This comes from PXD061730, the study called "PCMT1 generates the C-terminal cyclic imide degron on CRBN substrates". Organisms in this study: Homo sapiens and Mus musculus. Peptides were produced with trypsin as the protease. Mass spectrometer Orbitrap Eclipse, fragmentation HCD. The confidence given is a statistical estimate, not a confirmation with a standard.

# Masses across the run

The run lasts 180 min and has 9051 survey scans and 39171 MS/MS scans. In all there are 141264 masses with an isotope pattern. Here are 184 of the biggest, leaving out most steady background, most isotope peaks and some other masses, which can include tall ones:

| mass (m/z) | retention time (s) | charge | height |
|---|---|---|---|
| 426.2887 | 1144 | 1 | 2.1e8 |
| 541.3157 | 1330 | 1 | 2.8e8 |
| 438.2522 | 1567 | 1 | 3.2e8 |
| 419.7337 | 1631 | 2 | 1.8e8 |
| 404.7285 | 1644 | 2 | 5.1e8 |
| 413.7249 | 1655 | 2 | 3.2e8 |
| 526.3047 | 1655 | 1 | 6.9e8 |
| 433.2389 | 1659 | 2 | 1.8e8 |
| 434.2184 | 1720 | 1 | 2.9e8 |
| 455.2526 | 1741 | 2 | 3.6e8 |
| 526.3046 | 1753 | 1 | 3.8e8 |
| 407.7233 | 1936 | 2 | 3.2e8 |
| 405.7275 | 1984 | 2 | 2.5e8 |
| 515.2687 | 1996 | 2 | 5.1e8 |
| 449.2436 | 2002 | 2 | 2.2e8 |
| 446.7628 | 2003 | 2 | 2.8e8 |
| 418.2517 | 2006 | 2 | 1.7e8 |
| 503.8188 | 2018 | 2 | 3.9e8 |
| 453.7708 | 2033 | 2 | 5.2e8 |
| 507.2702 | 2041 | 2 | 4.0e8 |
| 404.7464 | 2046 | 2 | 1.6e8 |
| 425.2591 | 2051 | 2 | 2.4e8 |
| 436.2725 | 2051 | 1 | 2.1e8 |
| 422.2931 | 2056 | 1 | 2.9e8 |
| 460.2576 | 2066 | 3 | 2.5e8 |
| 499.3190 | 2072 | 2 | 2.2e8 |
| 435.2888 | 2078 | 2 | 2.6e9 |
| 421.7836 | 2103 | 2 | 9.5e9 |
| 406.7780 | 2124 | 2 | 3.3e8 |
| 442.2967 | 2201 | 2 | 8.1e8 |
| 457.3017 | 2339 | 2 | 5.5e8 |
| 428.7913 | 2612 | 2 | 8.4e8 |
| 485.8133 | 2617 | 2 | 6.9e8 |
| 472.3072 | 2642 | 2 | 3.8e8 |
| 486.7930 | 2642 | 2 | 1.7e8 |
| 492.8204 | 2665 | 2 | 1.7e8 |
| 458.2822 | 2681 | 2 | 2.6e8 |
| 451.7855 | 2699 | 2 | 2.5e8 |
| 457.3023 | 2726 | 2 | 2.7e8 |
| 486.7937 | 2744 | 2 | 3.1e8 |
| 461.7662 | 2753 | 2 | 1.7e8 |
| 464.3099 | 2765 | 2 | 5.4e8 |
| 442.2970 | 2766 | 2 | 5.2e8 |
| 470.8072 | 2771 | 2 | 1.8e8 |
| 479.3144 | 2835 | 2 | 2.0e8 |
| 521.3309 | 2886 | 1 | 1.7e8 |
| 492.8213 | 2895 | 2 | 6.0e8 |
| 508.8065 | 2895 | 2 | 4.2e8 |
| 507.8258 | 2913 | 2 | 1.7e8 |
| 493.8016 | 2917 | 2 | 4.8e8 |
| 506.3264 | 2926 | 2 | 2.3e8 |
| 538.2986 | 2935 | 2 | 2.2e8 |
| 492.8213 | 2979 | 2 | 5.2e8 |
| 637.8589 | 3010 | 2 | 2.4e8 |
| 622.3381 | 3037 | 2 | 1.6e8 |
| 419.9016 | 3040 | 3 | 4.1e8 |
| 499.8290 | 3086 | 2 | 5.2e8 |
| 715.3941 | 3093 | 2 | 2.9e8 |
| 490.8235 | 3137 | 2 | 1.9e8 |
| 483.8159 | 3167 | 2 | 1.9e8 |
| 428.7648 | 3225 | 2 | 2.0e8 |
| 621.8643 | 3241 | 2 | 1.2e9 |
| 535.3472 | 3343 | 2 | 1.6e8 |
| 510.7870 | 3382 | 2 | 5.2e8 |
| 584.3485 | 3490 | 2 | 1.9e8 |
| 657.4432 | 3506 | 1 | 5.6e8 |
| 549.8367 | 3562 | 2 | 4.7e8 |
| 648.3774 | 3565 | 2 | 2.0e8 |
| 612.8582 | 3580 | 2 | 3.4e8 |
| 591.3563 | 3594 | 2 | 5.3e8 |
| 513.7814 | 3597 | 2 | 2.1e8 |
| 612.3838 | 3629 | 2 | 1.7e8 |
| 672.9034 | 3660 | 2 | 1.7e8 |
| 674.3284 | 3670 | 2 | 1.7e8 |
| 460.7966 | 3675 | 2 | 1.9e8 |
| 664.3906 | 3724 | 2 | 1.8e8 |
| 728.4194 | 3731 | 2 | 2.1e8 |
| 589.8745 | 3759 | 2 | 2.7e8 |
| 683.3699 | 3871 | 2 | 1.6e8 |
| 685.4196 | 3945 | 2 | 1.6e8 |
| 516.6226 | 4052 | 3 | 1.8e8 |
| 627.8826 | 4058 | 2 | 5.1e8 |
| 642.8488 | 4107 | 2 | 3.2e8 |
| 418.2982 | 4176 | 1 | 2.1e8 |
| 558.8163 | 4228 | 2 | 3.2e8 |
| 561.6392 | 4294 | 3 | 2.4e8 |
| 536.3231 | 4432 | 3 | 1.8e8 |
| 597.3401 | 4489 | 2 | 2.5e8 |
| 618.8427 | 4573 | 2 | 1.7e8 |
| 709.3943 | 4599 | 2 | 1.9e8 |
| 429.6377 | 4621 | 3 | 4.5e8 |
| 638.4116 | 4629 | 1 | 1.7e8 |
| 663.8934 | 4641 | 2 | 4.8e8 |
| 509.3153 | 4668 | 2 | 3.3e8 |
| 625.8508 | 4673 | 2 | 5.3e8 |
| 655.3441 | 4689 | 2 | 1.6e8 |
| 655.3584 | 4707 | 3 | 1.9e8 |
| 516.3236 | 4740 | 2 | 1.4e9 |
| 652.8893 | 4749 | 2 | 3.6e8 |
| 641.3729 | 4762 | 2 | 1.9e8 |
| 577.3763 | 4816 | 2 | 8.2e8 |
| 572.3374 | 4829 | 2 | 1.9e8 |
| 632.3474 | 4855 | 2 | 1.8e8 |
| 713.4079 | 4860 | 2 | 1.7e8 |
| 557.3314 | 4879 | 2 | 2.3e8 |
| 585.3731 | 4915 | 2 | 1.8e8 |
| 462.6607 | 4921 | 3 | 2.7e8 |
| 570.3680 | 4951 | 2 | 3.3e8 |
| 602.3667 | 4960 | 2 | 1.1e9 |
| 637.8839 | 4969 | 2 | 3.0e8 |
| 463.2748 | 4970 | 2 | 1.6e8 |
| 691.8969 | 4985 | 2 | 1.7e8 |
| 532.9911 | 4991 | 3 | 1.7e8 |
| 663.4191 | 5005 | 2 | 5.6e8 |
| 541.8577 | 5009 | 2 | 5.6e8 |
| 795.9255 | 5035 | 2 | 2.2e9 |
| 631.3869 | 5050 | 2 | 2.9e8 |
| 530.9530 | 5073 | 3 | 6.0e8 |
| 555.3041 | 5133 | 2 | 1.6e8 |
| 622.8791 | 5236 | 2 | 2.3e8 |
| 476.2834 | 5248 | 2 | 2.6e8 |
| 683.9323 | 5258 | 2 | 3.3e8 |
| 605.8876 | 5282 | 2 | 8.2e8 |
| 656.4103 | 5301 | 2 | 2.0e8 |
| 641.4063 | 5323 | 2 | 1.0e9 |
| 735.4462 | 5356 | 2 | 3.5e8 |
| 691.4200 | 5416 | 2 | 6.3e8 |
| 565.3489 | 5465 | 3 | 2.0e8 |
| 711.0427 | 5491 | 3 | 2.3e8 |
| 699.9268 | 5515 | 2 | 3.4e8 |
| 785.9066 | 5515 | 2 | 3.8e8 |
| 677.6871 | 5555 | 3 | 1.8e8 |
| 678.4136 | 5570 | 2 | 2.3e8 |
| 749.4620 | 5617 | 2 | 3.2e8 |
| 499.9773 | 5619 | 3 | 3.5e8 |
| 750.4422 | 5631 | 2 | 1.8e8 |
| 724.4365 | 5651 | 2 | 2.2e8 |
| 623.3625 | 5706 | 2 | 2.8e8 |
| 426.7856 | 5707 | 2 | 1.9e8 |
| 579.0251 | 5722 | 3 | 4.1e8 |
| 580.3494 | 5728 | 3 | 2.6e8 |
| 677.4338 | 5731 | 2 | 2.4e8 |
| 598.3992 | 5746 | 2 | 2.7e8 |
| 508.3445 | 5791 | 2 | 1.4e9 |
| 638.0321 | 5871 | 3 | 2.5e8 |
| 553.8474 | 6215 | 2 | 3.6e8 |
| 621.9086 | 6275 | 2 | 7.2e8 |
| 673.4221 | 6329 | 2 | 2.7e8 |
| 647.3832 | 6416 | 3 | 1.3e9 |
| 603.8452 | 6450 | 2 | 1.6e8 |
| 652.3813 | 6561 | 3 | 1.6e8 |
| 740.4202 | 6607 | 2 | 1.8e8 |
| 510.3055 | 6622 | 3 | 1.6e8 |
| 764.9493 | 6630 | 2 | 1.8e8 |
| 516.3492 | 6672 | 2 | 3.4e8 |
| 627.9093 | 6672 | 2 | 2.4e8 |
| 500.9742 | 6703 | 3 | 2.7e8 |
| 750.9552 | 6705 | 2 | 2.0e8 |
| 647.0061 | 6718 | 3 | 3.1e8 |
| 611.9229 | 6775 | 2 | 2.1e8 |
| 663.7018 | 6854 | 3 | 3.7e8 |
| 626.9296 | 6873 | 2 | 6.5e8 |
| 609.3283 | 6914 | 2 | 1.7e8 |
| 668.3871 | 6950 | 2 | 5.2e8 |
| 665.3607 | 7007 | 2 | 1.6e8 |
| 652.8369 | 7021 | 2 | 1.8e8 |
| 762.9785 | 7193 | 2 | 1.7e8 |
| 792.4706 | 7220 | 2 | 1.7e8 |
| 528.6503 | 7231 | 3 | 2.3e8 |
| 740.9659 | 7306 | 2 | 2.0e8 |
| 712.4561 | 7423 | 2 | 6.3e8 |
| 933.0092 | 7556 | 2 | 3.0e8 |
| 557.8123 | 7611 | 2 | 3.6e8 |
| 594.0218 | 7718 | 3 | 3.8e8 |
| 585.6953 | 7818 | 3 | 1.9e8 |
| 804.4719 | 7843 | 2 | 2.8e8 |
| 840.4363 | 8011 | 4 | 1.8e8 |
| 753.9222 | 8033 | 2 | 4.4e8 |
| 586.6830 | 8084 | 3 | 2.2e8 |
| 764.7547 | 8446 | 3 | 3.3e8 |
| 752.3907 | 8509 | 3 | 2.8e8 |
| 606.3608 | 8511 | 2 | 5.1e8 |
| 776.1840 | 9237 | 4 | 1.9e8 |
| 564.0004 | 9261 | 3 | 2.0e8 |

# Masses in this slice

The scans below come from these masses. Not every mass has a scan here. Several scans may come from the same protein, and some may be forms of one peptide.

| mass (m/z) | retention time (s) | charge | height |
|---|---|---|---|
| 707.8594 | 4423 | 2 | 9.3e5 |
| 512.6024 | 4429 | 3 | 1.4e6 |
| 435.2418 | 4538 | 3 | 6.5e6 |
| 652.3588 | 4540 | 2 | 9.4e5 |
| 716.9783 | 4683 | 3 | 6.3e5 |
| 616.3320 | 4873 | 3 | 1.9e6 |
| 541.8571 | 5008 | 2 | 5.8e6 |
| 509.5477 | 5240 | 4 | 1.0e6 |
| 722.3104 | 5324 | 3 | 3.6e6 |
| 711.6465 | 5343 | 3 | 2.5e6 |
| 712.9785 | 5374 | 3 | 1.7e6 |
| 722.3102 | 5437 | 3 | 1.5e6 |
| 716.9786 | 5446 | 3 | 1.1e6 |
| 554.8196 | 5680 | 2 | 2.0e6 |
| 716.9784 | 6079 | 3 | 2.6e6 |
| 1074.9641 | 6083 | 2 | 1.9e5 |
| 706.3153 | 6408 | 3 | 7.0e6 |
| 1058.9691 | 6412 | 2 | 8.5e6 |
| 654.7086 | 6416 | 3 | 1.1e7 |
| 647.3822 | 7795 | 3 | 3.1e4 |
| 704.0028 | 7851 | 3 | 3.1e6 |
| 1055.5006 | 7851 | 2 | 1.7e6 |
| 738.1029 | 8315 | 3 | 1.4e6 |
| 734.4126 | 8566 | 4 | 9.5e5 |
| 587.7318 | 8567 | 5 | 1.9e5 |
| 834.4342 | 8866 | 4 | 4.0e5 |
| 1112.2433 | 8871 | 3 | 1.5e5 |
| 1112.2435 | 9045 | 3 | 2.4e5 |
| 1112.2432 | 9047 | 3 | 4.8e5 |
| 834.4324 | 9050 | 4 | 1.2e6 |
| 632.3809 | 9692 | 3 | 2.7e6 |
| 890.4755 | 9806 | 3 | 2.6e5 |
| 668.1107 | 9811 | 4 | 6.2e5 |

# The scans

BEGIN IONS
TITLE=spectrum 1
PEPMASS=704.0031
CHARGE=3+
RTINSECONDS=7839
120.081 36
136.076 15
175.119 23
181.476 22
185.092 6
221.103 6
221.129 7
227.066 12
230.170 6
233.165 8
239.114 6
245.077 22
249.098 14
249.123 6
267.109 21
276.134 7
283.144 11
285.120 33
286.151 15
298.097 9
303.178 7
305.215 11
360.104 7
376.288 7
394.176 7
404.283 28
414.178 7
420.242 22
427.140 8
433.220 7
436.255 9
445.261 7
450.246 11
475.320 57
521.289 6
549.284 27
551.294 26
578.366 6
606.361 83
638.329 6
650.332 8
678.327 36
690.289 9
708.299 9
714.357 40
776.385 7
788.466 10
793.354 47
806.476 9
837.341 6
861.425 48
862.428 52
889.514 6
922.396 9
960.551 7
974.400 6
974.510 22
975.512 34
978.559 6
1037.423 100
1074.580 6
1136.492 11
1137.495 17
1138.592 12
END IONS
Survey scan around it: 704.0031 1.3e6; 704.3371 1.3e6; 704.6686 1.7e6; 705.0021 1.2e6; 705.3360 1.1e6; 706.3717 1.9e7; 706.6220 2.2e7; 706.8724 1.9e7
Best candidate: (tmtpro)-DEEDEDVLFYTFQR, 0.99
Protein: Prolyl endopeptidase-like (Prepl, Q8C167)
Explained peaks:
immonium F: 120.081
immonium Y: 136.076
y1: 175.119
int TF-CO: 221.129
int ED-H2O: 227.066
int ED: 245.077
int TF: 249.123
int FQ: 276.134
y2-NH3: 286.151
y2: 303.178
whole tag: 305.215
int DED: 360.104
b1: 420.242
y3-NH3: 433.220
y3: 450.246
a2: 521.289
b2: 549.284
y4: 551.294
a3: 650.332
b3: 678.327
y5: 714.357
b4: 793.354
y6: 861.425
y6 M+1: 862.428
b5: 922.396
y7: 974.510
b6: 1037.423
b7: 1136.492

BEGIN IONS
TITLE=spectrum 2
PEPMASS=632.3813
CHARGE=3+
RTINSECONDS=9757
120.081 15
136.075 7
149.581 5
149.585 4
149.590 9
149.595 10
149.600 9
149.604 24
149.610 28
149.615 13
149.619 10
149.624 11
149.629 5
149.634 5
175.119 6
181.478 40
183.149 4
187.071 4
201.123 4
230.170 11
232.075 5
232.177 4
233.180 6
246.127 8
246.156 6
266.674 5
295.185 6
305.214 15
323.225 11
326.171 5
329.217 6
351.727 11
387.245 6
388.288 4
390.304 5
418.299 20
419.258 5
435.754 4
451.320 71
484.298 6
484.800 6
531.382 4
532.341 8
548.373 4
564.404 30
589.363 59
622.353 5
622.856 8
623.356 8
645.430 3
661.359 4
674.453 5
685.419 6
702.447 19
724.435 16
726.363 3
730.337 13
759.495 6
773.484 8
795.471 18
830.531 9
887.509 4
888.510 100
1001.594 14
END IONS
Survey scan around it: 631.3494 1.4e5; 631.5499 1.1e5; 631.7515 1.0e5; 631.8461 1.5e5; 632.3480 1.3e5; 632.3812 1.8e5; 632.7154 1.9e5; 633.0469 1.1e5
Best candidate: (tmtpro)-LNGLADLVAC(cam)IK(tmtpro), 0.99
Protein: Prolyl endopeptidase-like (Prepl, Q8C167)
Explained peaks:
int AD: 187.071
int AC(cam): 232.075
whole tag: 305.214
a1: 390.304
b1: 418.299
y1: 451.320
b2: 532.341
y2: 564.404
b3: 589.363
a4: 674.453
b4-NH3: 685.419
b4: 702.447
y3: 724.435
b5: 773.484
y4: 795.471
b6: 888.510
b7: 1001.594

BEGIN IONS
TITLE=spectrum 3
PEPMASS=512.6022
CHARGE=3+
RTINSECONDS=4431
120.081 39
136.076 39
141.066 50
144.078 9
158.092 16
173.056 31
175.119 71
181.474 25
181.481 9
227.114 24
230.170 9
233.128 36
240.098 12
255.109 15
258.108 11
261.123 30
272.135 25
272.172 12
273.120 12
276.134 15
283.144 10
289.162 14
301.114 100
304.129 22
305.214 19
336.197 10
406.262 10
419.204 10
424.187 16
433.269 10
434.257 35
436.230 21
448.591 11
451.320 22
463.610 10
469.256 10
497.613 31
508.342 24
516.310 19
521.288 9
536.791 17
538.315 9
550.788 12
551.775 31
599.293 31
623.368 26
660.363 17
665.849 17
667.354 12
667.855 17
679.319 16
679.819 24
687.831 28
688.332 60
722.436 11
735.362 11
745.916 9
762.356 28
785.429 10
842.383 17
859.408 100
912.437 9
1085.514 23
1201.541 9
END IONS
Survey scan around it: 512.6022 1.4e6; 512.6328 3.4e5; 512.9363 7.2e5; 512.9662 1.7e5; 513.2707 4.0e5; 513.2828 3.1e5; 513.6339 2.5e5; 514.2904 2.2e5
Best candidate: (tmtpro)-ESRPYYFNR, 0.99
Protein: mRNA (2'-O-methyladenosine-N(6)-)-methyltransferase (Pcif1, P59114)
Explained peaks:
immonium F: 120.081
immonium Y: 136.076
y1-NH3: 158.092
y1: 175.119
y2-NH3: 272.135
y2: 289.162
whole tag: 305.214
a1: 406.262
y3-NH3: 419.204
int PYY: 424.187
b1: 434.257
y3: 436.230
b5²⁺: 469.256
b2: 521.288
b6²⁺: 550.788
y8²⁺: 551.775
y4: 599.293
b3-NH3: 660.363
y5: 762.356
y6-NH3: 842.383
y6: 859.408
y8-NH3: 1085.514

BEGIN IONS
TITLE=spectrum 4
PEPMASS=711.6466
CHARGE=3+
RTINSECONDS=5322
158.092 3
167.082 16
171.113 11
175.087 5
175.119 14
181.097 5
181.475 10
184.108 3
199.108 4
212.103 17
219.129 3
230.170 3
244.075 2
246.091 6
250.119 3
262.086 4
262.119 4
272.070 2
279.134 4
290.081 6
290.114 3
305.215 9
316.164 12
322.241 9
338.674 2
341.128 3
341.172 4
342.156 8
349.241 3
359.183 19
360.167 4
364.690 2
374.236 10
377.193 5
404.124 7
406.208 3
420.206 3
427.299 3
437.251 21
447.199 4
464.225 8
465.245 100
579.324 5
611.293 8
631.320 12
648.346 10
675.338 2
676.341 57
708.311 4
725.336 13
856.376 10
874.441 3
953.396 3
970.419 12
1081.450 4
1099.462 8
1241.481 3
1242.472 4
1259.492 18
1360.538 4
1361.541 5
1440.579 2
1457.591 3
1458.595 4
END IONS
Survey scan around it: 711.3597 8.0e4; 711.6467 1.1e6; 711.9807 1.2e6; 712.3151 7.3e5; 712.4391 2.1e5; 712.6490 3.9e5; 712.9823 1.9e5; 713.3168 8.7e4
Best candidate: (tmtpro)-C(cam)PNPTC(cam)ENMNFSW(ox)R, 0.99
Protein: RNA-binding protein FUS (Fus, P56959)
Explained peaks:
y1-NH3: 158.092
int PT-CO: 171.113
y1: 175.119
int PT-H2O: 181.097
int PN-CO: 184.108
int PT: 199.108
int PN: 212.103
int TC(cam)-H2O: 244.075
int NM: 246.091
int TC(cam): 262.086
int NF: 262.119
int C(cam)E-H2O: 272.070
int C(cam)E: 290.081
int SW(ox): 290.114
whole tag: 305.215
y2-H2O: 359.183
y2-NH3: 360.167
y2: 377.193
int C(cam)EN: 404.124
a1: 437.251
y3-NH3: 447.199
y3: 464.225
b1: 465.245
y4: 611.293
a3: 648.346
b3: 676.341
y5-NH3: 708.311
y5: 725.336
y6: 856.376
b5: 874.441
y7-NH3: 953.396
y7: 970.419
y8-H2O: 1081.450
y8: 1099.462
y9-H2O: 1241.481
y9-NH3: 1242.472
y9: 1259.492
y10: 1360.538
y10 M+1: 1361.541
y11-NH3: 1440.579
y11: 1457.591
y11 M+1: 1458.595

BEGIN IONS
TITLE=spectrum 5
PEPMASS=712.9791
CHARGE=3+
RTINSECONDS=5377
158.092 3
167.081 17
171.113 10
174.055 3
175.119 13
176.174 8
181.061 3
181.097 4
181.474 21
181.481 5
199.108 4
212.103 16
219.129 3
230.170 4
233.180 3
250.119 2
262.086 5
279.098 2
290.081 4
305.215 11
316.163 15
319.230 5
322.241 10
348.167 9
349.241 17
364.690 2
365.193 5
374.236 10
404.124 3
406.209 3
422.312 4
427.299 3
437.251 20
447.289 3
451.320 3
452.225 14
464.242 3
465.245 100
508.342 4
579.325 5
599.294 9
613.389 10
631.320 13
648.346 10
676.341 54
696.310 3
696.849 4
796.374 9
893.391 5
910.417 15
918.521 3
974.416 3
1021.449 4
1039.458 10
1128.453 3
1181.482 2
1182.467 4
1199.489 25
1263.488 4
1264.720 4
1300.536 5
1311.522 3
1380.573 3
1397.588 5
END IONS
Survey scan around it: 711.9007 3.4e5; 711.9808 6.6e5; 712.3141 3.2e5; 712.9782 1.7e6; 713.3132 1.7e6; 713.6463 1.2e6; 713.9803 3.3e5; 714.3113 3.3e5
Compared with scan 4, this peptide measures about 4.00 Da heavier. Shared peaks include scan 4's b1, b3 and y1. Moved by the same mass: that scan's y7 to 974.416, y9 to 1263.488.
Best candidate: (tmtpro)-C(cam)PNPTC(cam)ENM(ox)NFSW(kyn)R, 0.90
Protein: RNA-binding protein FUS (Fus, P56959)
Explained peaks:
y1-NH3: 158.092
int PT-CO: 171.113
y1: 175.119
int PT-H2O: 181.097
int PT: 199.108
int PN: 212.103
int TC(cam): 262.086
int C(cam)E: 290.081
whole tag: 305.215
y2-NH3: 348.167
y2: 365.193
int C(cam)EN: 404.124
a1: 437.251
y3: 452.225
b1: 465.245
y4: 599.294
a3: 648.346
b3: 676.341
y5-NH3: 696.310
y6-CH4SO: 796.374
y7-CH4SO: 910.417
y7: 974.416
y8-CH4SO: 1039.458
y9-CH4SO: 1199.489
y9: 1263.488
y10-CH4SO: 1300.536
y11-CH4SO: 1397.588

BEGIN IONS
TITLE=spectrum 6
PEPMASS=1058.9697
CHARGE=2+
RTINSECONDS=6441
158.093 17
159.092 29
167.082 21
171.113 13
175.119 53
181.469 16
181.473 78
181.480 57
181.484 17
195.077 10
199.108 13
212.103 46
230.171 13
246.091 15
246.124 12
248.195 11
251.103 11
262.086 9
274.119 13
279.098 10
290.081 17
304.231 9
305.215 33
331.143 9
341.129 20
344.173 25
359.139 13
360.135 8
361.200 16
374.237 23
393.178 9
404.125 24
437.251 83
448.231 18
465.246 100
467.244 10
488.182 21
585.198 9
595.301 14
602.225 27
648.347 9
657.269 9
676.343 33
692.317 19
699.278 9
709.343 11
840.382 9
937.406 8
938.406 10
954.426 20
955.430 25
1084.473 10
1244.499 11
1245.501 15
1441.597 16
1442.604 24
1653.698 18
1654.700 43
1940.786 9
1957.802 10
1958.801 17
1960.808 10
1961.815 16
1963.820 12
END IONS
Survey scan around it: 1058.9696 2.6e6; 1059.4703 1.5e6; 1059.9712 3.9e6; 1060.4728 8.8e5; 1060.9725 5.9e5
Against scan 4, this peptide measures about 15.99 Da lighter. Shared peaks include scan 4's b1, b3 and y1. Moved by the same mass: scan 4's y2 to 361.200, y3 to 448.231, y4 to 595.301, y5 to 709.343, y6 to 840.382.
Best candidate: (tmtpro)-C(cam)PNPTC(cam)ENMNFSWR, 0.99
Protein: RNA-binding protein FUS (Fus, P56959)
Explained peaks:
y1-NH3: 158.093
immonium W: 159.092
y1: 175.119
whole tag: 305.215
int PTC(cam)-H2O: 341.129
y2-NH3: 344.173
int PTC(cam): 359.139
int NMN: 360.135
y2: 361.200
int C(cam)EN: 404.125
a1: 437.251
y3: 448.231
b1: 465.246
int PTC(cam)E: 488.182
y4: 595.301
int PTC(cam)EN: 602.225
a3: 648.347
b3: 676.343
y5-NH3: 692.317
int PNPTC(cam)E: 699.278
y5: 709.343
y6: 840.382
y7-NH3: 937.406
y7: 954.426
y11: 1441.597
y11 M+1: 1442.604

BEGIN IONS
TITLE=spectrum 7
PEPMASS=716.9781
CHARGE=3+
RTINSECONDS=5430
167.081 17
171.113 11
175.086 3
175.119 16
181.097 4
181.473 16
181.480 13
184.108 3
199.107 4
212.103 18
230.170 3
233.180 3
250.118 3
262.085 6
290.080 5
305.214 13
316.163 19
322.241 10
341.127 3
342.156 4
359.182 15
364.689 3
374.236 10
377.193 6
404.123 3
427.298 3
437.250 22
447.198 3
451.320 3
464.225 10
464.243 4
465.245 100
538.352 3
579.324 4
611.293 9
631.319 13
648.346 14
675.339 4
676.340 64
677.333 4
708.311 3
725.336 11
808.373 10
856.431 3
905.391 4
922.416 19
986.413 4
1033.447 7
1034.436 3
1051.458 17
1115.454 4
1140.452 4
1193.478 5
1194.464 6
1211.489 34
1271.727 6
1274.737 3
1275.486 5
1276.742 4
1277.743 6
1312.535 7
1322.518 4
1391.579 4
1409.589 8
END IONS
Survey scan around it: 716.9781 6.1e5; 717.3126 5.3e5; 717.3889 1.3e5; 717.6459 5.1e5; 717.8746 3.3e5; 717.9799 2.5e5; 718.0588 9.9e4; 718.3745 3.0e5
Against scan 4, this peptide measures about 15.99 Da heavier. Recurring here: that scan's b1, b3, y1, y2, y3, y4 and y5. Moved by the same mass: that scan's y7 to 986.413, y8 to 1115.454, y9 to 1275.486.
Best candidate: (tmtpro)-C(cam)PNPTC(cam)ENM(ox)NFSW(ox)R, 0.90
Protein: RNA-binding protein FUS (Fus, P56959)
Explained peaks:
int PT-CO: 171.113
y1: 175.119
int PT-H2O: 181.097
int PN-CO: 184.108
int PT: 199.107
int PN: 212.103
int TC(cam): 262.085
int C(cam)E: 290.080
whole tag: 305.214
y2-H2O: 359.182
y2: 377.193
int C(cam)EN: 404.123
a1: 437.250
y3-NH3: 447.198
y3: 464.225
b1: 465.245
y4: 611.293
a3: 648.346
b3: 676.340
y5-NH3: 708.311
y5: 725.336
y6-CH4SO: 808.373
b5-H2O: 856.431
y7-CH4SO: 922.416
y7: 986.413
y8-CH4SO: 1051.458
y8: 1115.454
y9-CH4SO: 1211.489
y9: 1275.486
y10-CH4SO: 1312.535
y11-CH4SO: 1409.589

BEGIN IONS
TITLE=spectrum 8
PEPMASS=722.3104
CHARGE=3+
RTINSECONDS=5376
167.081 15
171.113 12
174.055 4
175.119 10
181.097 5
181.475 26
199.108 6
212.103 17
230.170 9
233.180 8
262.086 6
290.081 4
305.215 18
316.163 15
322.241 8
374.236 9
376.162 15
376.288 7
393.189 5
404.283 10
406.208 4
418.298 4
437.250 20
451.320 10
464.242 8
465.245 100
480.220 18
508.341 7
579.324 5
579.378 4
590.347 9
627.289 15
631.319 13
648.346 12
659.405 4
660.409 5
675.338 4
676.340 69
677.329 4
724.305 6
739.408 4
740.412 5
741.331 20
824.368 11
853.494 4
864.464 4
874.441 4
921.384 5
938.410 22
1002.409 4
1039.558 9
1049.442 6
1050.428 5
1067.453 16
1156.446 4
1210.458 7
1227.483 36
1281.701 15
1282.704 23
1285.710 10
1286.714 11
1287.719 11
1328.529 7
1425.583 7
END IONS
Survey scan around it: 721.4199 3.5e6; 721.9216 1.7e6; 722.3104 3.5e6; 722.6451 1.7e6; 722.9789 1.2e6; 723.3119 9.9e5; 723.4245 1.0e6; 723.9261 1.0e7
Against scan 7, the neutral mass is about 16.00 Da heavier. The peaks in common include scan 7's b1, b3 and y1. Moved by the same mass: scan 7's y2 to 393.189, y3 to 480.220, y4 to 627.289, y5 to 741.331, y7 to 1002.409.
Best candidate: (tmtpro)-C(cam)PNPTC(cam)ENM(ox)NFSW(diox)R, 0.90
Protein: RNA-binding protein FUS (Fus, P56959)
Explained peaks:
y1: 175.119
whole tag: 305.215
y2-NH3: 376.162
y2: 393.189
a1: 437.250
b1: 465.245
y3: 480.220
y4: 627.289
a3: 648.346
b3: 676.340
y5-NH3: 724.305
y5: 741.331
y6-CH4SO: 824.368
b5: 874.441
y7-CH4SO: 938.410
y7: 1002.409
y8-CH4SO: 1067.453
y9-CH4SO: 1227.483
y10-CH4SO: 1328.529
y11-CH4SO: 1425.583

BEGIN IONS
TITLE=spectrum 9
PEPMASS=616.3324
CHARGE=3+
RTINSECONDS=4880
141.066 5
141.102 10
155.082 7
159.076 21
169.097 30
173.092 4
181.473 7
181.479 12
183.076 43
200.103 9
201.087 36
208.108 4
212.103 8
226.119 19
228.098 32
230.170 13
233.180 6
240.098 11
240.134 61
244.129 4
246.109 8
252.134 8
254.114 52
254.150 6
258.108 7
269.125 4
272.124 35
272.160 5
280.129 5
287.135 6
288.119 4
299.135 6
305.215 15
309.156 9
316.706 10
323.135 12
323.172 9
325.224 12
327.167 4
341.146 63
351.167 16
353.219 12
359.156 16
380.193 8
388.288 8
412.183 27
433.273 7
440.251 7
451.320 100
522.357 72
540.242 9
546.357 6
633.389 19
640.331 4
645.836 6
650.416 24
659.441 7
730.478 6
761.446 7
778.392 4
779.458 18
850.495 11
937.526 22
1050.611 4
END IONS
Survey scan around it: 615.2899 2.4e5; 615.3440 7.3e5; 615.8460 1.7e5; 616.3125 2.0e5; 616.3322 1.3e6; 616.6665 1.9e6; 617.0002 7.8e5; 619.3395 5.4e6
Best candidate: (ac)-ASASAQPAALSAEQAK(tmtpro), 0.99
Protein: Protein C10 (Grcc10, O35127)
Explained peaks:
int SA-H2O: 141.066
int PA-CO: 141.102
int SA: 159.076
int PA: 169.097
a2: 173.092
b2-H2O: 183.076
int AQ: 200.103
b2: 201.087
int QP: 226.119
int SAS-H2O: 228.098
int EQ-H2O: 240.098
int PAA: 240.134
a3: 244.129
int SAS: 246.109
b3-H2O: 254.114
int ALS-H2O: 254.150
int EQ: 258.108
int SAQ-H2O: 269.125
b3: 272.124
int ALS: 272.160
int SAQ: 287.135
int SAE: 288.119
whole tag: 305.215
b4-H2O: 341.146
int PAAL: 353.219
b4: 359.156
b5-H2O: 412.183
int PAALS: 440.251
y1: 451.320
y2: 522.357
b6-H2O: 540.242
y3-NH3: 633.389
y3: 650.416
y4-H2O: 761.446
y4: 779.458
y5: 850.495
y6: 937.526
y7: 1050.611

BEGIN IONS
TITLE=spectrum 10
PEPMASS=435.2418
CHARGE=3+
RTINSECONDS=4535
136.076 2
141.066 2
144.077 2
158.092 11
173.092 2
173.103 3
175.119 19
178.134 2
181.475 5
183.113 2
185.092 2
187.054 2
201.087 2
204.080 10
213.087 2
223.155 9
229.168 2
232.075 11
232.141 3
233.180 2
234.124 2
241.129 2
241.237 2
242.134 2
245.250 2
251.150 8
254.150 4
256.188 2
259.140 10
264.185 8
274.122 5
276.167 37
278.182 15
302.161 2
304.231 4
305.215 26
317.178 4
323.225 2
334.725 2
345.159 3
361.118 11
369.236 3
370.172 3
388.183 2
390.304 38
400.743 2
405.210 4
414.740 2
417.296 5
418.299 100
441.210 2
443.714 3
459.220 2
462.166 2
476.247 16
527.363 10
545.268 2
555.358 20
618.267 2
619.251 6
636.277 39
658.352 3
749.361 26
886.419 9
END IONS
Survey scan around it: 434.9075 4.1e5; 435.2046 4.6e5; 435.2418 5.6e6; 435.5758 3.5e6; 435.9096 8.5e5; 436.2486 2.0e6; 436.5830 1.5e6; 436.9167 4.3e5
Best candidate: (tmtpro)-LHLC(cam)AETR, 0.99
Protein: Pleckstrin homology domain-containing family B member 1 (Plekhb1, Q9QYE9)
Explained peaks:
y1-NH3: 158.092
int AE-CO: 173.092
y1: 175.119
int AE: 201.087
int C(cam)A-CO: 204.080
int HL-CO: 223.155
int C(cam)A: 232.075
int HL: 251.150
y2-NH3: 259.140
int LC(cam): 274.122
y2: 276.167
b2²⁺: 278.182
whole tag: 305.215
b3²⁺: 334.725
int LC(cam)A: 345.159
int C(cam)AE: 361.118
y3-NH3: 388.183
a1: 390.304
y3: 405.210
b4²⁺: 414.740
b1: 418.299
y7²⁺: 443.714
y4-NH3: 459.220
int C(cam)AET: 462.166
y4: 476.247
a2: 527.363
b2: 555.358
y5-H2O: 618.267
y5-NH3: 619.251
y5: 636.277
y6: 749.361
y7: 886.419

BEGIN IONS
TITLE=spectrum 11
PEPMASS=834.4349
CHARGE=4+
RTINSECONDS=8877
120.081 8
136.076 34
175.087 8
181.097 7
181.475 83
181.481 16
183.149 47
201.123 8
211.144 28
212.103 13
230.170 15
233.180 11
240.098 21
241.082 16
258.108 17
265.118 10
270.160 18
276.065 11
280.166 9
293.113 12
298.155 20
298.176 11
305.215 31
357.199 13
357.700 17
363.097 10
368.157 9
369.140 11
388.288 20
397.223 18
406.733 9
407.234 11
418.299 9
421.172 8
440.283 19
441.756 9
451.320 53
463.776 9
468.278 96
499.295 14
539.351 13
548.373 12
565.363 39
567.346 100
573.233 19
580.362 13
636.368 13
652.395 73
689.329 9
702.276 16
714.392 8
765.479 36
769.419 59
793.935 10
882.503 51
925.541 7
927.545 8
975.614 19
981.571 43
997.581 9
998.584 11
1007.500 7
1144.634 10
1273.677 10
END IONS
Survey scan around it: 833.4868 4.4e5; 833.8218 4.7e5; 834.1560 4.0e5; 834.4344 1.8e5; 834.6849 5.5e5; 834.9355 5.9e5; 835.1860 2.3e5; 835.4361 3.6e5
Best candidate: (tmtpro)-YVW(ox)LVYEQEQPLSC(cam)DEPILSNK(tmtpro), 0.90
Protein: Phosphatidylethanolamine-binding protein 1 (Pebp1, P70296)
Explained peaks:
immonium Y: 136.076
int PL-CO: 183.149
int LS: 201.123
int PL: 211.144
int EQ-H2O: 240.098
int EQ: 258.108
int YE-CO: 265.118
int C(cam)D: 276.065
int PLS-H2O: 280.166
int YE: 293.113
int PLS: 298.176
whole tag: 305.215
int SC(cam)D: 363.097
int YEQ: 421.172
a1: 440.283
y1: 451.320
b1: 468.278
a2: 539.351
y2: 565.363
b2: 567.346
int PLSC(cam)D: 573.233
y3: 652.395
int PLSC(cam)DE: 702.276
y4: 765.479
b3: 769.419
b4: 882.503
y6: 975.614
b5: 981.571
b6: 1144.634
b7: 1273.677

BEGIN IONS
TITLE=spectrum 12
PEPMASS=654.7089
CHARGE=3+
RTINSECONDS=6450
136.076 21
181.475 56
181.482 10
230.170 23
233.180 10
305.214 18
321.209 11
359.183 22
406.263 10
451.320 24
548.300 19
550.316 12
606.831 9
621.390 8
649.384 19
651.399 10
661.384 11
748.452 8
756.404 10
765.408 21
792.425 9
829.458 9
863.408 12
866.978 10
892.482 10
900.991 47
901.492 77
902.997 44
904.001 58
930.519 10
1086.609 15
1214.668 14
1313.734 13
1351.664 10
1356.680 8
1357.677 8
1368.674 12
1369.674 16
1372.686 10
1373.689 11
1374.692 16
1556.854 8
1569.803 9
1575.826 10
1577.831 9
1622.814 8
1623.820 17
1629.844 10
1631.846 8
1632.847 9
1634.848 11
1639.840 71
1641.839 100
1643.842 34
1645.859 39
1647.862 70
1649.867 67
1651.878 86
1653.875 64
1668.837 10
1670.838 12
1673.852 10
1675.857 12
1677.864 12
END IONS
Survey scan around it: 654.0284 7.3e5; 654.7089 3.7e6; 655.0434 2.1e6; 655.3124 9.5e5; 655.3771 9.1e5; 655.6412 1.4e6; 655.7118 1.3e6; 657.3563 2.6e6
Best candidate: (tmtpro)-TSGVVQGVASVAEK(tmtpro) plus a sodium ion in place of a proton (+21.982 Da), site not determined, 0.40
Protein: Beta-synuclein (Sncb, Q91ZZ3), if the peptide is right
Explained peaks:
whole tag: 305.214
b1: 406.263
y1: 451.320
b3: 550.316
a4: 621.390
b4: 649.384
b5: 748.452
y6: 930.519
y8: 1086.609
y9: 1214.668
y10: 1313.734
y13: 1556.854

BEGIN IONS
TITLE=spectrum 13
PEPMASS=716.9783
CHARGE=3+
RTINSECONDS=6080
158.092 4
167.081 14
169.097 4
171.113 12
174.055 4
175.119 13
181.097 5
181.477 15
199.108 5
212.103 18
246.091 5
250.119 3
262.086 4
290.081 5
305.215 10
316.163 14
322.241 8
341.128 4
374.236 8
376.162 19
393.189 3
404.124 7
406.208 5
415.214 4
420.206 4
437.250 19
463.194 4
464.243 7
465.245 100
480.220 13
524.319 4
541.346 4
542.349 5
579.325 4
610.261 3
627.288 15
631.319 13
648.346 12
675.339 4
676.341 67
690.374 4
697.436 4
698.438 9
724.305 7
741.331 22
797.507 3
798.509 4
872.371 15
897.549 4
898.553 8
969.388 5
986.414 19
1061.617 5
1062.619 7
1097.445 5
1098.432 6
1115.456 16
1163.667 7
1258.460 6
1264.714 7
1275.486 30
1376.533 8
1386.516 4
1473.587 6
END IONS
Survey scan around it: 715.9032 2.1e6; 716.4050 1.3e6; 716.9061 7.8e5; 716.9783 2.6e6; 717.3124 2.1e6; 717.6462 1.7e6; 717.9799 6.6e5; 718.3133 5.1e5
Compared with scan 8, the neutral mass is about 16.00 Da lighter. Recurring here: that scan's b1, b3, y1, y2, y3, y4 and y5. Moved by the same mass: scan 8's y7 to 986.414.
Best candidate: (tmtpro)-C(cam)PNPTC(cam)ENMNFSW(diox)R, 0.90
Protein: RNA-binding protein FUS (Fus, P56959)
Explained peaks:
y1-NH3: 158.092
int PT-CO: 171.113
y1: 175.119
int PT-H2O: 181.097
int PT: 199.108
int PN: 212.103
int NM: 246.091
int TC(cam): 262.086
int C(cam)E: 290.081
whole tag: 305.215
y2-NH3: 376.162
y2: 393.189
int C(cam)EN: 404.124
a1: 437.250
y3-NH3: 463.194
b1: 465.245
y3: 480.220
y4-NH3: 610.261
y4: 627.288
a3: 648.346
b3: 676.341
y5-NH3: 724.305
y5: 741.331
y6: 872.371
y7-NH3: 969.388
y7: 986.414
y8-H2O: 1097.445
y8-NH3: 1098.432
y8: 1115.456
y9-NH3: 1258.460
y9: 1275.486
y10: 1376.533
y11: 1473.587

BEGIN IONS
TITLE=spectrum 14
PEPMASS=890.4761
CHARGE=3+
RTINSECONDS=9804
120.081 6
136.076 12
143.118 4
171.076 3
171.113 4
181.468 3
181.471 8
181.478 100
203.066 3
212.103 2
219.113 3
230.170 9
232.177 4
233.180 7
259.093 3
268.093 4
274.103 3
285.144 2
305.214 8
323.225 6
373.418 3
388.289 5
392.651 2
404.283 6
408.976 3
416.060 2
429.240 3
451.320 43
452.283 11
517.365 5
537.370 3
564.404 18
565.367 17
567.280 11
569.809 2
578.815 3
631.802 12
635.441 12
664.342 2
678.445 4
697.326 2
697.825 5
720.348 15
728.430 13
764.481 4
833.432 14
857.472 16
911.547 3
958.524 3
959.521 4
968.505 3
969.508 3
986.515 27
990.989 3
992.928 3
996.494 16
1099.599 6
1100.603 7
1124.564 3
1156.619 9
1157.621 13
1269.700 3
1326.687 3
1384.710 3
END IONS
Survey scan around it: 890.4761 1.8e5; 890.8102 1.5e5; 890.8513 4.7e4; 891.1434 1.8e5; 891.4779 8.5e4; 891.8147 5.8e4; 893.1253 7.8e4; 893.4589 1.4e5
Best candidate: (tmtpro)-FLYEELGLDSTDAFEALK(tmtpro), 0.99
Protein: Prolyl endopeptidase-like (Prepl, Q8C167)
Explained peaks:
immonium F: 120.081
immonium Y: 136.076
whole tag: 305.214
y1: 451.320
b1: 452.283
a2: 537.370
y2: 564.404
b2: 565.367
y3: 635.441
b3: 728.430
y4: 764.481
b4: 857.472
y5: 911.547
a5: 958.524
a5 M+1: 959.521
b5-H2O: 968.505
b5-H2O M+1: 969.508
b5: 986.515
b6: 1099.599
b6 M+1: 1100.603
b7: 1156.619
b8: 1269.700

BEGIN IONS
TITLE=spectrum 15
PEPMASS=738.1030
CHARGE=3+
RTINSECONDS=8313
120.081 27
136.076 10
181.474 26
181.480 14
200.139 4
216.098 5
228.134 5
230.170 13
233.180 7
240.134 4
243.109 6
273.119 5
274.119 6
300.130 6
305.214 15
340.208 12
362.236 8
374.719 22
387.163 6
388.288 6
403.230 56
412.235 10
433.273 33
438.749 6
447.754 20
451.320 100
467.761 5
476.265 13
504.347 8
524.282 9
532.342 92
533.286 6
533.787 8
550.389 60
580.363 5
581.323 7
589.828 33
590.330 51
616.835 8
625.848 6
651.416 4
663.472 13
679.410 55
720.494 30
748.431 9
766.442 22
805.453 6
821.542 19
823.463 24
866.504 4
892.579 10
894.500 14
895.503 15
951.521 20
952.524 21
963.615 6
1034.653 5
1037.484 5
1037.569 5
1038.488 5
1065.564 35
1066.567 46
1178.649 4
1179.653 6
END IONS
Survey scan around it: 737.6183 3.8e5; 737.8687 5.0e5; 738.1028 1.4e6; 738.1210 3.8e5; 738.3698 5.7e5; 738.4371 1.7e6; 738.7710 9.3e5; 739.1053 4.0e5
Best candidate: (tmtpro)-GAVFSGAGNIAAATGLVK(tmtpro), 0.99
Protein: Beta-synuclein (Sncb, Q91ZZ3)
Explained peaks:
immonium F: 120.081
int NI-CO: 200.139
int SGA: 216.098
int NI: 228.134
int AGN: 243.109
int SGAG: 273.119
int GAGN: 300.130
whole tag: 305.214
b1: 362.236
b2: 433.273
y1: 451.320
a3: 504.347
b3: 532.342
y2: 550.389
a4: 651.416
y3: 663.472
b4: 679.410
y4: 720.494
b5-H2O: 748.431
b5: 766.442
b6-H2O: 805.453
y5: 821.542
b6: 823.463
a7: 866.504
y6: 892.579
b7: 894.500
b7 M+1: 895.503
b8: 951.521
b8 M+1: 952.524
y7: 963.615
y8: 1034.653
a9: 1037.569
b9: 1065.564
b9 M+1: 1066.567
b10: 1178.649
b10 M+1: 1179.653

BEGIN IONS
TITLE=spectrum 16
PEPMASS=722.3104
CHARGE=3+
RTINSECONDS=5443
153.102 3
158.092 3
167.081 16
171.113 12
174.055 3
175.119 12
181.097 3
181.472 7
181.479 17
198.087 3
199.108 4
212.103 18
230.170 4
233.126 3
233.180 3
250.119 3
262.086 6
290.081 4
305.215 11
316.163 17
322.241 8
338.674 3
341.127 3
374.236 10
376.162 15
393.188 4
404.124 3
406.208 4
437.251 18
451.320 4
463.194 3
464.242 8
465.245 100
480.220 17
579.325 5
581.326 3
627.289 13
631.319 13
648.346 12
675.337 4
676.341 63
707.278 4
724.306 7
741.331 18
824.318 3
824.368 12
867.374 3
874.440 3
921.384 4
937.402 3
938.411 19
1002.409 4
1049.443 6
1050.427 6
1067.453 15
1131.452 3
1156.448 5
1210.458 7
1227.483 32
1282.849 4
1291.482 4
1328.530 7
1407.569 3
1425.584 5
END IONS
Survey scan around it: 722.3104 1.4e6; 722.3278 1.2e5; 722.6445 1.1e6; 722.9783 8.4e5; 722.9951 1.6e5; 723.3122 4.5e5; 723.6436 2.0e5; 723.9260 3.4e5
Same precursor as scan 8. Recurring here: that scan's b3, b5, y1, y2, y3, y4, y5 and y7.
Best candidate: (tmtpro)-C(cam)PNPTC(cam)ENM(ox)NFSW(diox)R, 0.90
Protein: RNA-binding protein FUS (Fus, P56959)
Explained peaks:
y1-NH3: 158.092
int PT-CO: 171.113
y1: 175.119
int PT-H2O: 181.097
int PT: 199.108
int PN: 212.103
int TC(cam): 262.086
int C(cam)E: 290.081
whole tag: 305.215
y2-NH3: 376.162
y2: 393.188
int C(cam)EN: 404.124
a1: 437.251
y3-NH3: 463.194
b1: 465.245
y3: 480.220
y4: 627.289
a3: 648.346
b3: 676.341
y5-NH3: 724.306
y5: 741.331
y6-CH4SO: 824.368
b5: 874.440
y7-CH4SO: 938.411
y7: 1002.409
y8-CH4SO: 1067.453
y8: 1131.452
y9-CH4SO: 1227.483
y9: 1291.482
y10-CH4SO: 1328.530
b9-NH3: 1407.569
y11-CH4SO: 1425.584

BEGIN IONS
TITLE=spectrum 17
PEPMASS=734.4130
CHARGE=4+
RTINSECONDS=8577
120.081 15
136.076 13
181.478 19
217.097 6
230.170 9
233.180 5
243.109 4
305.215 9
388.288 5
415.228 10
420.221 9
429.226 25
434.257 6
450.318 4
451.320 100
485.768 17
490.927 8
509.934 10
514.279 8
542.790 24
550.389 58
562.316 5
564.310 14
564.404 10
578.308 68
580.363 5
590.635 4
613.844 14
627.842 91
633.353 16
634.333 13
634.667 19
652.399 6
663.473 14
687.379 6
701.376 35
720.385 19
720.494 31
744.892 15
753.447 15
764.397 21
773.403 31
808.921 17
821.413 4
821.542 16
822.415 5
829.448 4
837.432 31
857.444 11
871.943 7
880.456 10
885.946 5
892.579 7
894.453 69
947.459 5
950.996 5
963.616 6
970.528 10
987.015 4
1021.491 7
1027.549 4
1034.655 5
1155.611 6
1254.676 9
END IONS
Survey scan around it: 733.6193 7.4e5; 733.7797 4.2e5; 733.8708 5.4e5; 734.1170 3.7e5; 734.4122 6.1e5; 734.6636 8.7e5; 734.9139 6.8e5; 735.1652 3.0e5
Compared with scan 15, this peptide measures about 722.34 Da heavier. Recurring here: scan 15's y1, y2, y3, y4, y5, y6, y7 and y8. Moved by the same mass: that scan's b2 to 1155.611 (b9 here), b3 to 1254.676 (b10 here).
Best candidate: (tmtpro)-EQASHLGGAVFSGAGNIAAATGLVK(tmtpro), 0.99
Protein: Beta-synuclein (Sncb, Q91ZZ3)
Explained peaks:
immonium F: 120.081
int AGN: 243.109
whole tag: 305.215
b5-H2O²⁺: 420.221
b5²⁺: 429.226
b1: 434.257
y1: 451.320
b6²⁺: 485.768
b7²⁺: 514.279
b8²⁺: 542.790
y2: 550.389
b2: 562.316
b9²⁺: 578.308
b10²⁺: 627.842
b3: 633.353
y3: 663.473
b11²⁺: 701.376
b4: 720.385
y4: 720.494
b12²⁺: 744.892
b13-H2O²⁺: 764.397
b13²⁺: 773.403
b14²⁺: 808.921
y5: 821.542
a5: 829.448
b15²⁺: 837.432
b5: 857.444
b16-NH3²⁺: 885.946
y6: 892.579
b16²⁺: 894.453
b17²⁺: 950.996
y7: 963.616
b6: 970.528
b7: 1027.549
y8: 1034.655
b9: 1155.611
b10: 1254.676

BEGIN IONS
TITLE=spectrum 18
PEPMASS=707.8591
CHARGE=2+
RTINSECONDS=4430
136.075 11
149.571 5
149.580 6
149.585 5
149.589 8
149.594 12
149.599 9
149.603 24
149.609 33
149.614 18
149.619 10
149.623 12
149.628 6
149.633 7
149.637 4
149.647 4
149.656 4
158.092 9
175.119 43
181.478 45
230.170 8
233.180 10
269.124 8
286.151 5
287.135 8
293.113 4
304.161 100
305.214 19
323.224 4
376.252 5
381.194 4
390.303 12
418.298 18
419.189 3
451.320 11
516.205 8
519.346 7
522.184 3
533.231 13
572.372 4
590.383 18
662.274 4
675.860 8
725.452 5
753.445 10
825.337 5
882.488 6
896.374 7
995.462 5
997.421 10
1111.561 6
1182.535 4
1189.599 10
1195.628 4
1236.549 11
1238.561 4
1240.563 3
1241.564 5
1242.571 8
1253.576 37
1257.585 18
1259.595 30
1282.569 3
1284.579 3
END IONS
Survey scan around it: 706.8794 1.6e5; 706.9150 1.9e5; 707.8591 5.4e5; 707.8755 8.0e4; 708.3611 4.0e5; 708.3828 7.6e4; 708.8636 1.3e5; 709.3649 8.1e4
Best candidate: (tmtpro)-ITAYENDER, 0.99
Protein: Prolyl endopeptidase-like (Prepl, Q8C167)
Explained peaks:
immonium Y: 136.075
y1-NH3: 158.092
y1: 175.119
y2-H2O: 286.151
y2-NH3: 287.135
int YE: 293.113
y2: 304.161
whole tag: 305.214
a1: 390.303
b1: 418.298
y3: 419.189
y4-NH3: 516.205
b2: 519.346
int YEND: 522.184
y4: 533.231
b3-H2O: 572.372
b3: 590.383
y5: 662.274
a4: 725.452
b4: 753.445
y6: 825.337
b5: 882.488
y7: 896.374
y8: 997.421
b7: 1111.561

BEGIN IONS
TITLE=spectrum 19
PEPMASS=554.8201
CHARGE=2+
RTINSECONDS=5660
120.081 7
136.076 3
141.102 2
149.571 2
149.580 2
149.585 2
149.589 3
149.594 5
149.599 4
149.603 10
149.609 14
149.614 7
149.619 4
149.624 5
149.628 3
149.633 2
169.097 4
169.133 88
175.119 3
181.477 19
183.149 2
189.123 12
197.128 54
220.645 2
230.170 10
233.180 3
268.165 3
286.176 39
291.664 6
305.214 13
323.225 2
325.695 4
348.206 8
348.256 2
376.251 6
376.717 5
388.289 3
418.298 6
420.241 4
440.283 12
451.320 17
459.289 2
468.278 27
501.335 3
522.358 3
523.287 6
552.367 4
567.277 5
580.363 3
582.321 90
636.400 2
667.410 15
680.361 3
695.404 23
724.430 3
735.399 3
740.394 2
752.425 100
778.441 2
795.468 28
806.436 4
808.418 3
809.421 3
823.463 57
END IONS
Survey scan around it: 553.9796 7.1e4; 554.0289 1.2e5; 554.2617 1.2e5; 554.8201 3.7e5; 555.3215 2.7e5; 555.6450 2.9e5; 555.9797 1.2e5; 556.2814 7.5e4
Best candidate: (tmtpro)-YNLGAPVA, 0.99
Protein: Phosphatidylethanolamine-binding protein 1 (Pebp1, P70296)
Explained peaks:
immonium Y: 136.076
int AP-CO: 141.102
int AP: 169.097
int PV-CO: 169.133
y2: 189.123
int PV: 197.128
y3-H2O: 268.165
y3: 286.176
whole tag: 305.214
a1: 440.283
b1: 468.278
b2: 582.321
a3: 667.410
b3: 695.404
a4: 724.430
b4-NH3: 735.399
b4: 752.425
a5: 795.468
b5-NH3: 806.436
b5: 823.463

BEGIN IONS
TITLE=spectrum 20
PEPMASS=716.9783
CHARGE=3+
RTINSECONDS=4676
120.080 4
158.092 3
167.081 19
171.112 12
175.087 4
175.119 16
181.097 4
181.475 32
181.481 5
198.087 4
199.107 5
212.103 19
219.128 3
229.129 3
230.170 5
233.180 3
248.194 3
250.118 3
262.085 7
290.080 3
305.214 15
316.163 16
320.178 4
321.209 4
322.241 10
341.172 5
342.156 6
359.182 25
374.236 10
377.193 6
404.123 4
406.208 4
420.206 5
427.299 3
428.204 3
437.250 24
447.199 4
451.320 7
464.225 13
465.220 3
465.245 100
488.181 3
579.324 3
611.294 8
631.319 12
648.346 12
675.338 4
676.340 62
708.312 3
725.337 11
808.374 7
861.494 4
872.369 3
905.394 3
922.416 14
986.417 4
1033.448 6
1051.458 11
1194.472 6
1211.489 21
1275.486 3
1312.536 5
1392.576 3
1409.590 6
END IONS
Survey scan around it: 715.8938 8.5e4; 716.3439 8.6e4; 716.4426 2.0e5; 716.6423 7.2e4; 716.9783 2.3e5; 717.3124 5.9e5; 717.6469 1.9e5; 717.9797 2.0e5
Same precursor as scan 7, but 13 min earlier. The peaks in common include that scan's b3, y1, y2, y3, y4, y5, y7 and y9.
Best candidate: (tmtpro)-C(cam)PNPTC(cam)ENM(ox)NFSW(ox)R, 0.90
Protein: RNA-binding protein FUS (Fus, P56959)
Explained peaks:
immonium F: 120.080
y1-NH3: 158.092
int PT-CO: 171.112
y1: 175.119
int PT-H2O: 181.097
int PT: 199.107
int PN: 212.103
int TC(cam): 262.085
int C(cam)E: 290.080
whole tag: 305.214
y2-H2O: 359.182
y2: 377.193
int C(cam)EN: 404.123
a1: 437.250
y3-NH3: 447.199
y3: 464.225
b1: 465.245
int PTC(cam)E: 488.181
y4: 611.294
a3: 648.346
b3: 676.340
y5-NH3: 708.312
y5: 725.337
y6-CH4SO: 808.374
y6: 872.369
y7-CH4SO: 922.416
y7: 986.417
y8-CH4SO: 1051.458
y9-CH4SO: 1211.489
y9: 1275.486
y10-CH4SO: 1312.536
y11-CH4SO: 1409.590

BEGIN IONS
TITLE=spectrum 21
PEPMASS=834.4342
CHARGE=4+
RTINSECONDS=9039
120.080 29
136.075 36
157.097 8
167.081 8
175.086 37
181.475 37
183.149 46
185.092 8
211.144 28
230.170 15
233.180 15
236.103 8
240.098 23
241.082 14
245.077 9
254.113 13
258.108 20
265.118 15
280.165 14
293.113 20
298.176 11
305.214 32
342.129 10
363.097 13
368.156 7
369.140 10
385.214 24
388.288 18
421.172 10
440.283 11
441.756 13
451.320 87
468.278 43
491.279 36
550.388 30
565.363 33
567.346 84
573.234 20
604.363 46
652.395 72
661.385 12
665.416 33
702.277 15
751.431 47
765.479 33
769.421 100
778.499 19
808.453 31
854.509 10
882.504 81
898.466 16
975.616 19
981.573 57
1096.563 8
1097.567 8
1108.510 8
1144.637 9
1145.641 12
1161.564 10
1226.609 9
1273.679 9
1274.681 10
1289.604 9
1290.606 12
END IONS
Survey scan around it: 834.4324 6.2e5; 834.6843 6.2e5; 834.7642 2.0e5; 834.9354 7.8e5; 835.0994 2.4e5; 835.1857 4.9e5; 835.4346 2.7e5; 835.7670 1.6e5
Same precursor as scan 11, but 3 min later. Shared peaks include that scan's b5, b6, b7, y1, y2, y3, y4 and y6.
Best candidate: (tmtpro)-YVW(ox)LVYEQEQPLSC(cam)DEPILSNK(tmtpro), 0.90
Protein: Phosphatidylethanolamine-binding protein 1 (Pebp1, P70296)
Explained peaks:
immonium Y: 136.075
int PL-CO: 183.149
int PL: 211.144
int EQ-H2O: 240.098
int DE: 245.077
int EQ: 258.108
int YE-CO: 265.118
int PLS-H2O: 280.165
int YE: 293.113
int PLS: 298.176
whole tag: 305.214
int DEP: 342.129
int SC(cam)D: 363.097
int YEQ: 421.172
a1: 440.283
y1: 451.320
b1: 468.278
y2: 565.363
b2: 567.346
int PLSC(cam)D: 573.234
y3: 652.395
int PLSC(cam)DE: 702.277
y4: 765.479
b3: 769.421
a4: 854.509
b4: 882.504
y6: 975.616
b5: 981.573
b6: 1144.637
b6 M+1: 1145.641
b7: 1273.679
b7 M+1: 1274.681

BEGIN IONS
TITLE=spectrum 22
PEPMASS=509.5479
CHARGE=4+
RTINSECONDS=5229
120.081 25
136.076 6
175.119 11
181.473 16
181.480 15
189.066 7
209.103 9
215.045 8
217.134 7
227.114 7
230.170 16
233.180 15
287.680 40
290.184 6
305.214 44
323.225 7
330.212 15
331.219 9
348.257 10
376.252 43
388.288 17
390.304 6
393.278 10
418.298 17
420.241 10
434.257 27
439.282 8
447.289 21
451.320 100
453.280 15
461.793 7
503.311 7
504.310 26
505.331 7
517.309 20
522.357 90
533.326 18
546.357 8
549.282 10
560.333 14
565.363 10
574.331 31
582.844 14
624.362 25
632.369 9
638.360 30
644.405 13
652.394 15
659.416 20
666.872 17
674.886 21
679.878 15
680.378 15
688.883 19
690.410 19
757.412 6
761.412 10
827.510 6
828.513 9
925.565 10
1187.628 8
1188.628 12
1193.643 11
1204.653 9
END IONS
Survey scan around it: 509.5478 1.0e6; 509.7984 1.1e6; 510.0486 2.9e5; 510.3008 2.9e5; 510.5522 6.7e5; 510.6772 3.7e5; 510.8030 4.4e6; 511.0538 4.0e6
Best candidate: (tmtpro)-LSRPFQNQTHAK(tmtpro), 0.99
Protein: Mitogen-activated protein kinase 10 (Mapk10, Q61831) (or a close relative)
Explained peaks:
immonium F: 120.081
int HA: 209.103
whole tag: 305.214
y3²⁺: 330.212
b3²⁺: 331.219
a1: 390.304
b1: 418.298
y1: 451.320
b5²⁺: 453.280
b2: 505.331
b6²⁺: 517.309
y2: 522.357
b7²⁺: 574.331
b8²⁺: 638.360
b3-NH3: 644.405
y3: 659.416
b9-H2O²⁺: 679.878
b9-H2O²⁺ M+1: 680.378
b9²⁺: 688.883
b10²⁺: 757.412

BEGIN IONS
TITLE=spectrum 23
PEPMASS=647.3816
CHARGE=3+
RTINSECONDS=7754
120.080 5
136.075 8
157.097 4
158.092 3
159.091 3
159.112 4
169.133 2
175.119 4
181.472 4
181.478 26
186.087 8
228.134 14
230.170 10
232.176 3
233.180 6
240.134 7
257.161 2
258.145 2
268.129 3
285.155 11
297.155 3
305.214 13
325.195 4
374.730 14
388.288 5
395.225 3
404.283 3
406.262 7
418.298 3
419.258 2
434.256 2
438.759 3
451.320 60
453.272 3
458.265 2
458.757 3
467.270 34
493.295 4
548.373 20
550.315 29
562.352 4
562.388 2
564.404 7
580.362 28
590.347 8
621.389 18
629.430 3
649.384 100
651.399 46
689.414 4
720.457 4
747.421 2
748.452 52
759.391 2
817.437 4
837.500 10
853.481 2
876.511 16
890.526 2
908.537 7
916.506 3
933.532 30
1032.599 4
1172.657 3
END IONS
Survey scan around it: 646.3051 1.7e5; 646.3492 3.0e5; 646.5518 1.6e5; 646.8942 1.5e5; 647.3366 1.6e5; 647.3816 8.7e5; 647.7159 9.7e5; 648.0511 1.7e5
Best candidate: (tmtpro)-TSGVVQGVASVAEK(tmtpro), 0.99
Protein: Beta-synuclein (Sncb, Q91ZZ3)
Explained peaks:
int GV: 157.097
int QG-CO: 158.092
int QG: 186.087
int VQ: 228.134
int VAS-H2O: 240.134
int VAS: 258.145
int VQG: 285.155
whole tag: 305.214
b1: 406.262
y5²⁺: 419.258
y1: 451.320
b2: 493.295
b3: 550.315
y2-H2O: 562.352
y2: 580.362
a4: 621.389
b4: 649.384
y3: 651.399
a5: 720.457
b5: 748.452
y5: 837.500
b6: 876.511
y6-H2O: 890.526
y6: 908.537
b7-NH3: 916.506
b7: 933.532
b8: 1032.599
b10-H2O: 1172.657

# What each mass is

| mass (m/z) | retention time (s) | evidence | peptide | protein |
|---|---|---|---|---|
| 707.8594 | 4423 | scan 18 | (tmtpro)-ITAYENDER | Prepl |
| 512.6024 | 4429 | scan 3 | (tmtpro)-ESRPYYFNR | Pcif1 |
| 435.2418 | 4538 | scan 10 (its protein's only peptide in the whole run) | (tmtpro)-LHLC(cam)AETR | Plekhb1 (rests on one peptide) |
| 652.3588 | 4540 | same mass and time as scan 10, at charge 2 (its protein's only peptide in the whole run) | (tmtpro)-LHLC(cam)AETR | Plekhb1 (rests on one peptide) |
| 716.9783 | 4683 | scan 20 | (tmtpro)-C(cam)PNPTC(cam)ENM(ox)NFSW(ox)R | Fus |
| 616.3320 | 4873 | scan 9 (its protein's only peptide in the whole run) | (ac)-ASASAQPAALSAEQAK(tmtpro) | Grcc10 (rests on one peptide) |
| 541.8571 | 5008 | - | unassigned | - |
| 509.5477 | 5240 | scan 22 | (tmtpro)-LSRPFQNQTHAK(tmtpro) | Mapk10 (or a close relative) |
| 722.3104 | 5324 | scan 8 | (tmtpro)-C(cam)PNPTC(cam)ENM(ox)NFSW(diox)R | Fus |
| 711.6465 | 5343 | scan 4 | (tmtpro)-C(cam)PNPTC(cam)ENMNFSW(ox)R | Fus |
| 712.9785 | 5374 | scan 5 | (tmtpro)-C(cam)PNPTC(cam)ENM(ox)NFSW(kyn)R | Fus |
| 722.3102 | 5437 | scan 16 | (tmtpro)-C(cam)PNPTC(cam)ENM(ox)NFSW(diox)R | Fus |
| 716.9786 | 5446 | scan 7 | (tmtpro)-C(cam)PNPTC(cam)ENM(ox)NFSW(ox)R | Fus |
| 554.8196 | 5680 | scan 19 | (tmtpro)-YNLGAPVA | Pebp1 |
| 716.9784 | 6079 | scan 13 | (tmtpro)-C(cam)PNPTC(cam)ENMNFSW(diox)R | Fus |
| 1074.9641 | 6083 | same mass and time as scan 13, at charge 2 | (tmtpro)-C(cam)PNPTC(cam)ENMNFSW(diox)R | Fus |
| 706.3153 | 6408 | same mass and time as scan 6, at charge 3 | (tmtpro)-C(cam)PNPTC(cam)ENMNFSWR | Fus |
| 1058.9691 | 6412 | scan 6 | (tmtpro)-C(cam)PNPTC(cam)ENMNFSWR | Fus |
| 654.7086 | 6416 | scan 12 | (tmtpro)-TSGVVQGVASVAEK(tmtpro) + a sodium ion in place of a proton (+21.982 Da) (site open) (only a guess) | Sncb, if the peptide is right |
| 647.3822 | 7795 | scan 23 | (tmtpro)-TSGVVQGVASVAEK(tmtpro) | Sncb |
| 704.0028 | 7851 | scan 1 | (tmtpro)-DEEDEDVLFYTFQR | Prepl |
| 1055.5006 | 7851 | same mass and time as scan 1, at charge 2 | (tmtpro)-DEEDEDVLFYTFQR | Prepl |
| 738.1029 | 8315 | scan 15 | (tmtpro)-GAVFSGAGNIAAATGLVK(tmtpro) | Sncb |
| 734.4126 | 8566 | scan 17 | (tmtpro)-EQASHLGGAVFSGAGNIAAATGLVK(tmtpro) | Sncb |
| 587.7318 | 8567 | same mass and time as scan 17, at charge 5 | (tmtpro)-EQASHLGGAVFSGAGNIAAATGLVK(tmtpro) | Sncb |
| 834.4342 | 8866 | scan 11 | (tmtpro)-YVW(ox)LVYEQEQPLSC(cam)DEPILSNK(tmtpro) | Pebp1 |
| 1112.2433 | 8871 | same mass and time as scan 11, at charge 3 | (tmtpro)-YVW(ox)LVYEQEQPLSC(cam)DEPILSNK(tmtpro) | Pebp1 |
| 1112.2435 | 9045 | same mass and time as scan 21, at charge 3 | (tmtpro)-YVW(ox)LVYEQEQPLSC(cam)DEPILSNK(tmtpro) | Pebp1 |
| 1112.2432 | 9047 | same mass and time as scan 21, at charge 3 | (tmtpro)-YVW(ox)LVYEQEQPLSC(cam)DEPILSNK(tmtpro) | Pebp1 |
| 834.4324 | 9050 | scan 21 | (tmtpro)-YVW(ox)LVYEQEQPLSC(cam)DEPILSNK(tmtpro) | Pebp1 |
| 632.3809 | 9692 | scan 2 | (tmtpro)-LNGLADLVAC(cam)IK(tmtpro) | Prepl |
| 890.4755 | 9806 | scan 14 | (tmtpro)-FLYEELGLDSTDAFEALK(tmtpro) | Prepl |
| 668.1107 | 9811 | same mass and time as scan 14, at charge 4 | (tmtpro)-FLYEELGLDSTDAFEALK(tmtpro) | Prepl |

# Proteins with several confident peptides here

- Scans 1, 2, 14 and 18: 4 peptides of Prolyl endopeptidase-like (Prepl, Q8C167). These scans cover residues 208-221, 527-538, 637-645 and 703-720 of its 725 residues.
- Scans 11, 19 and 21: 2 peptides of Phosphatidylethanolamine-binding protein 1 (Pebp1, P70296). These scans cover residues 120-141 and 158-165 of its 187 residues.
- Scans 15, 17 and 23: 3 peptides of Beta-synuclein (Sncb, Q91ZZ3). These scans cover residues 44-57 and 60-84 of its 133 residues. Scan 12 may belong here too.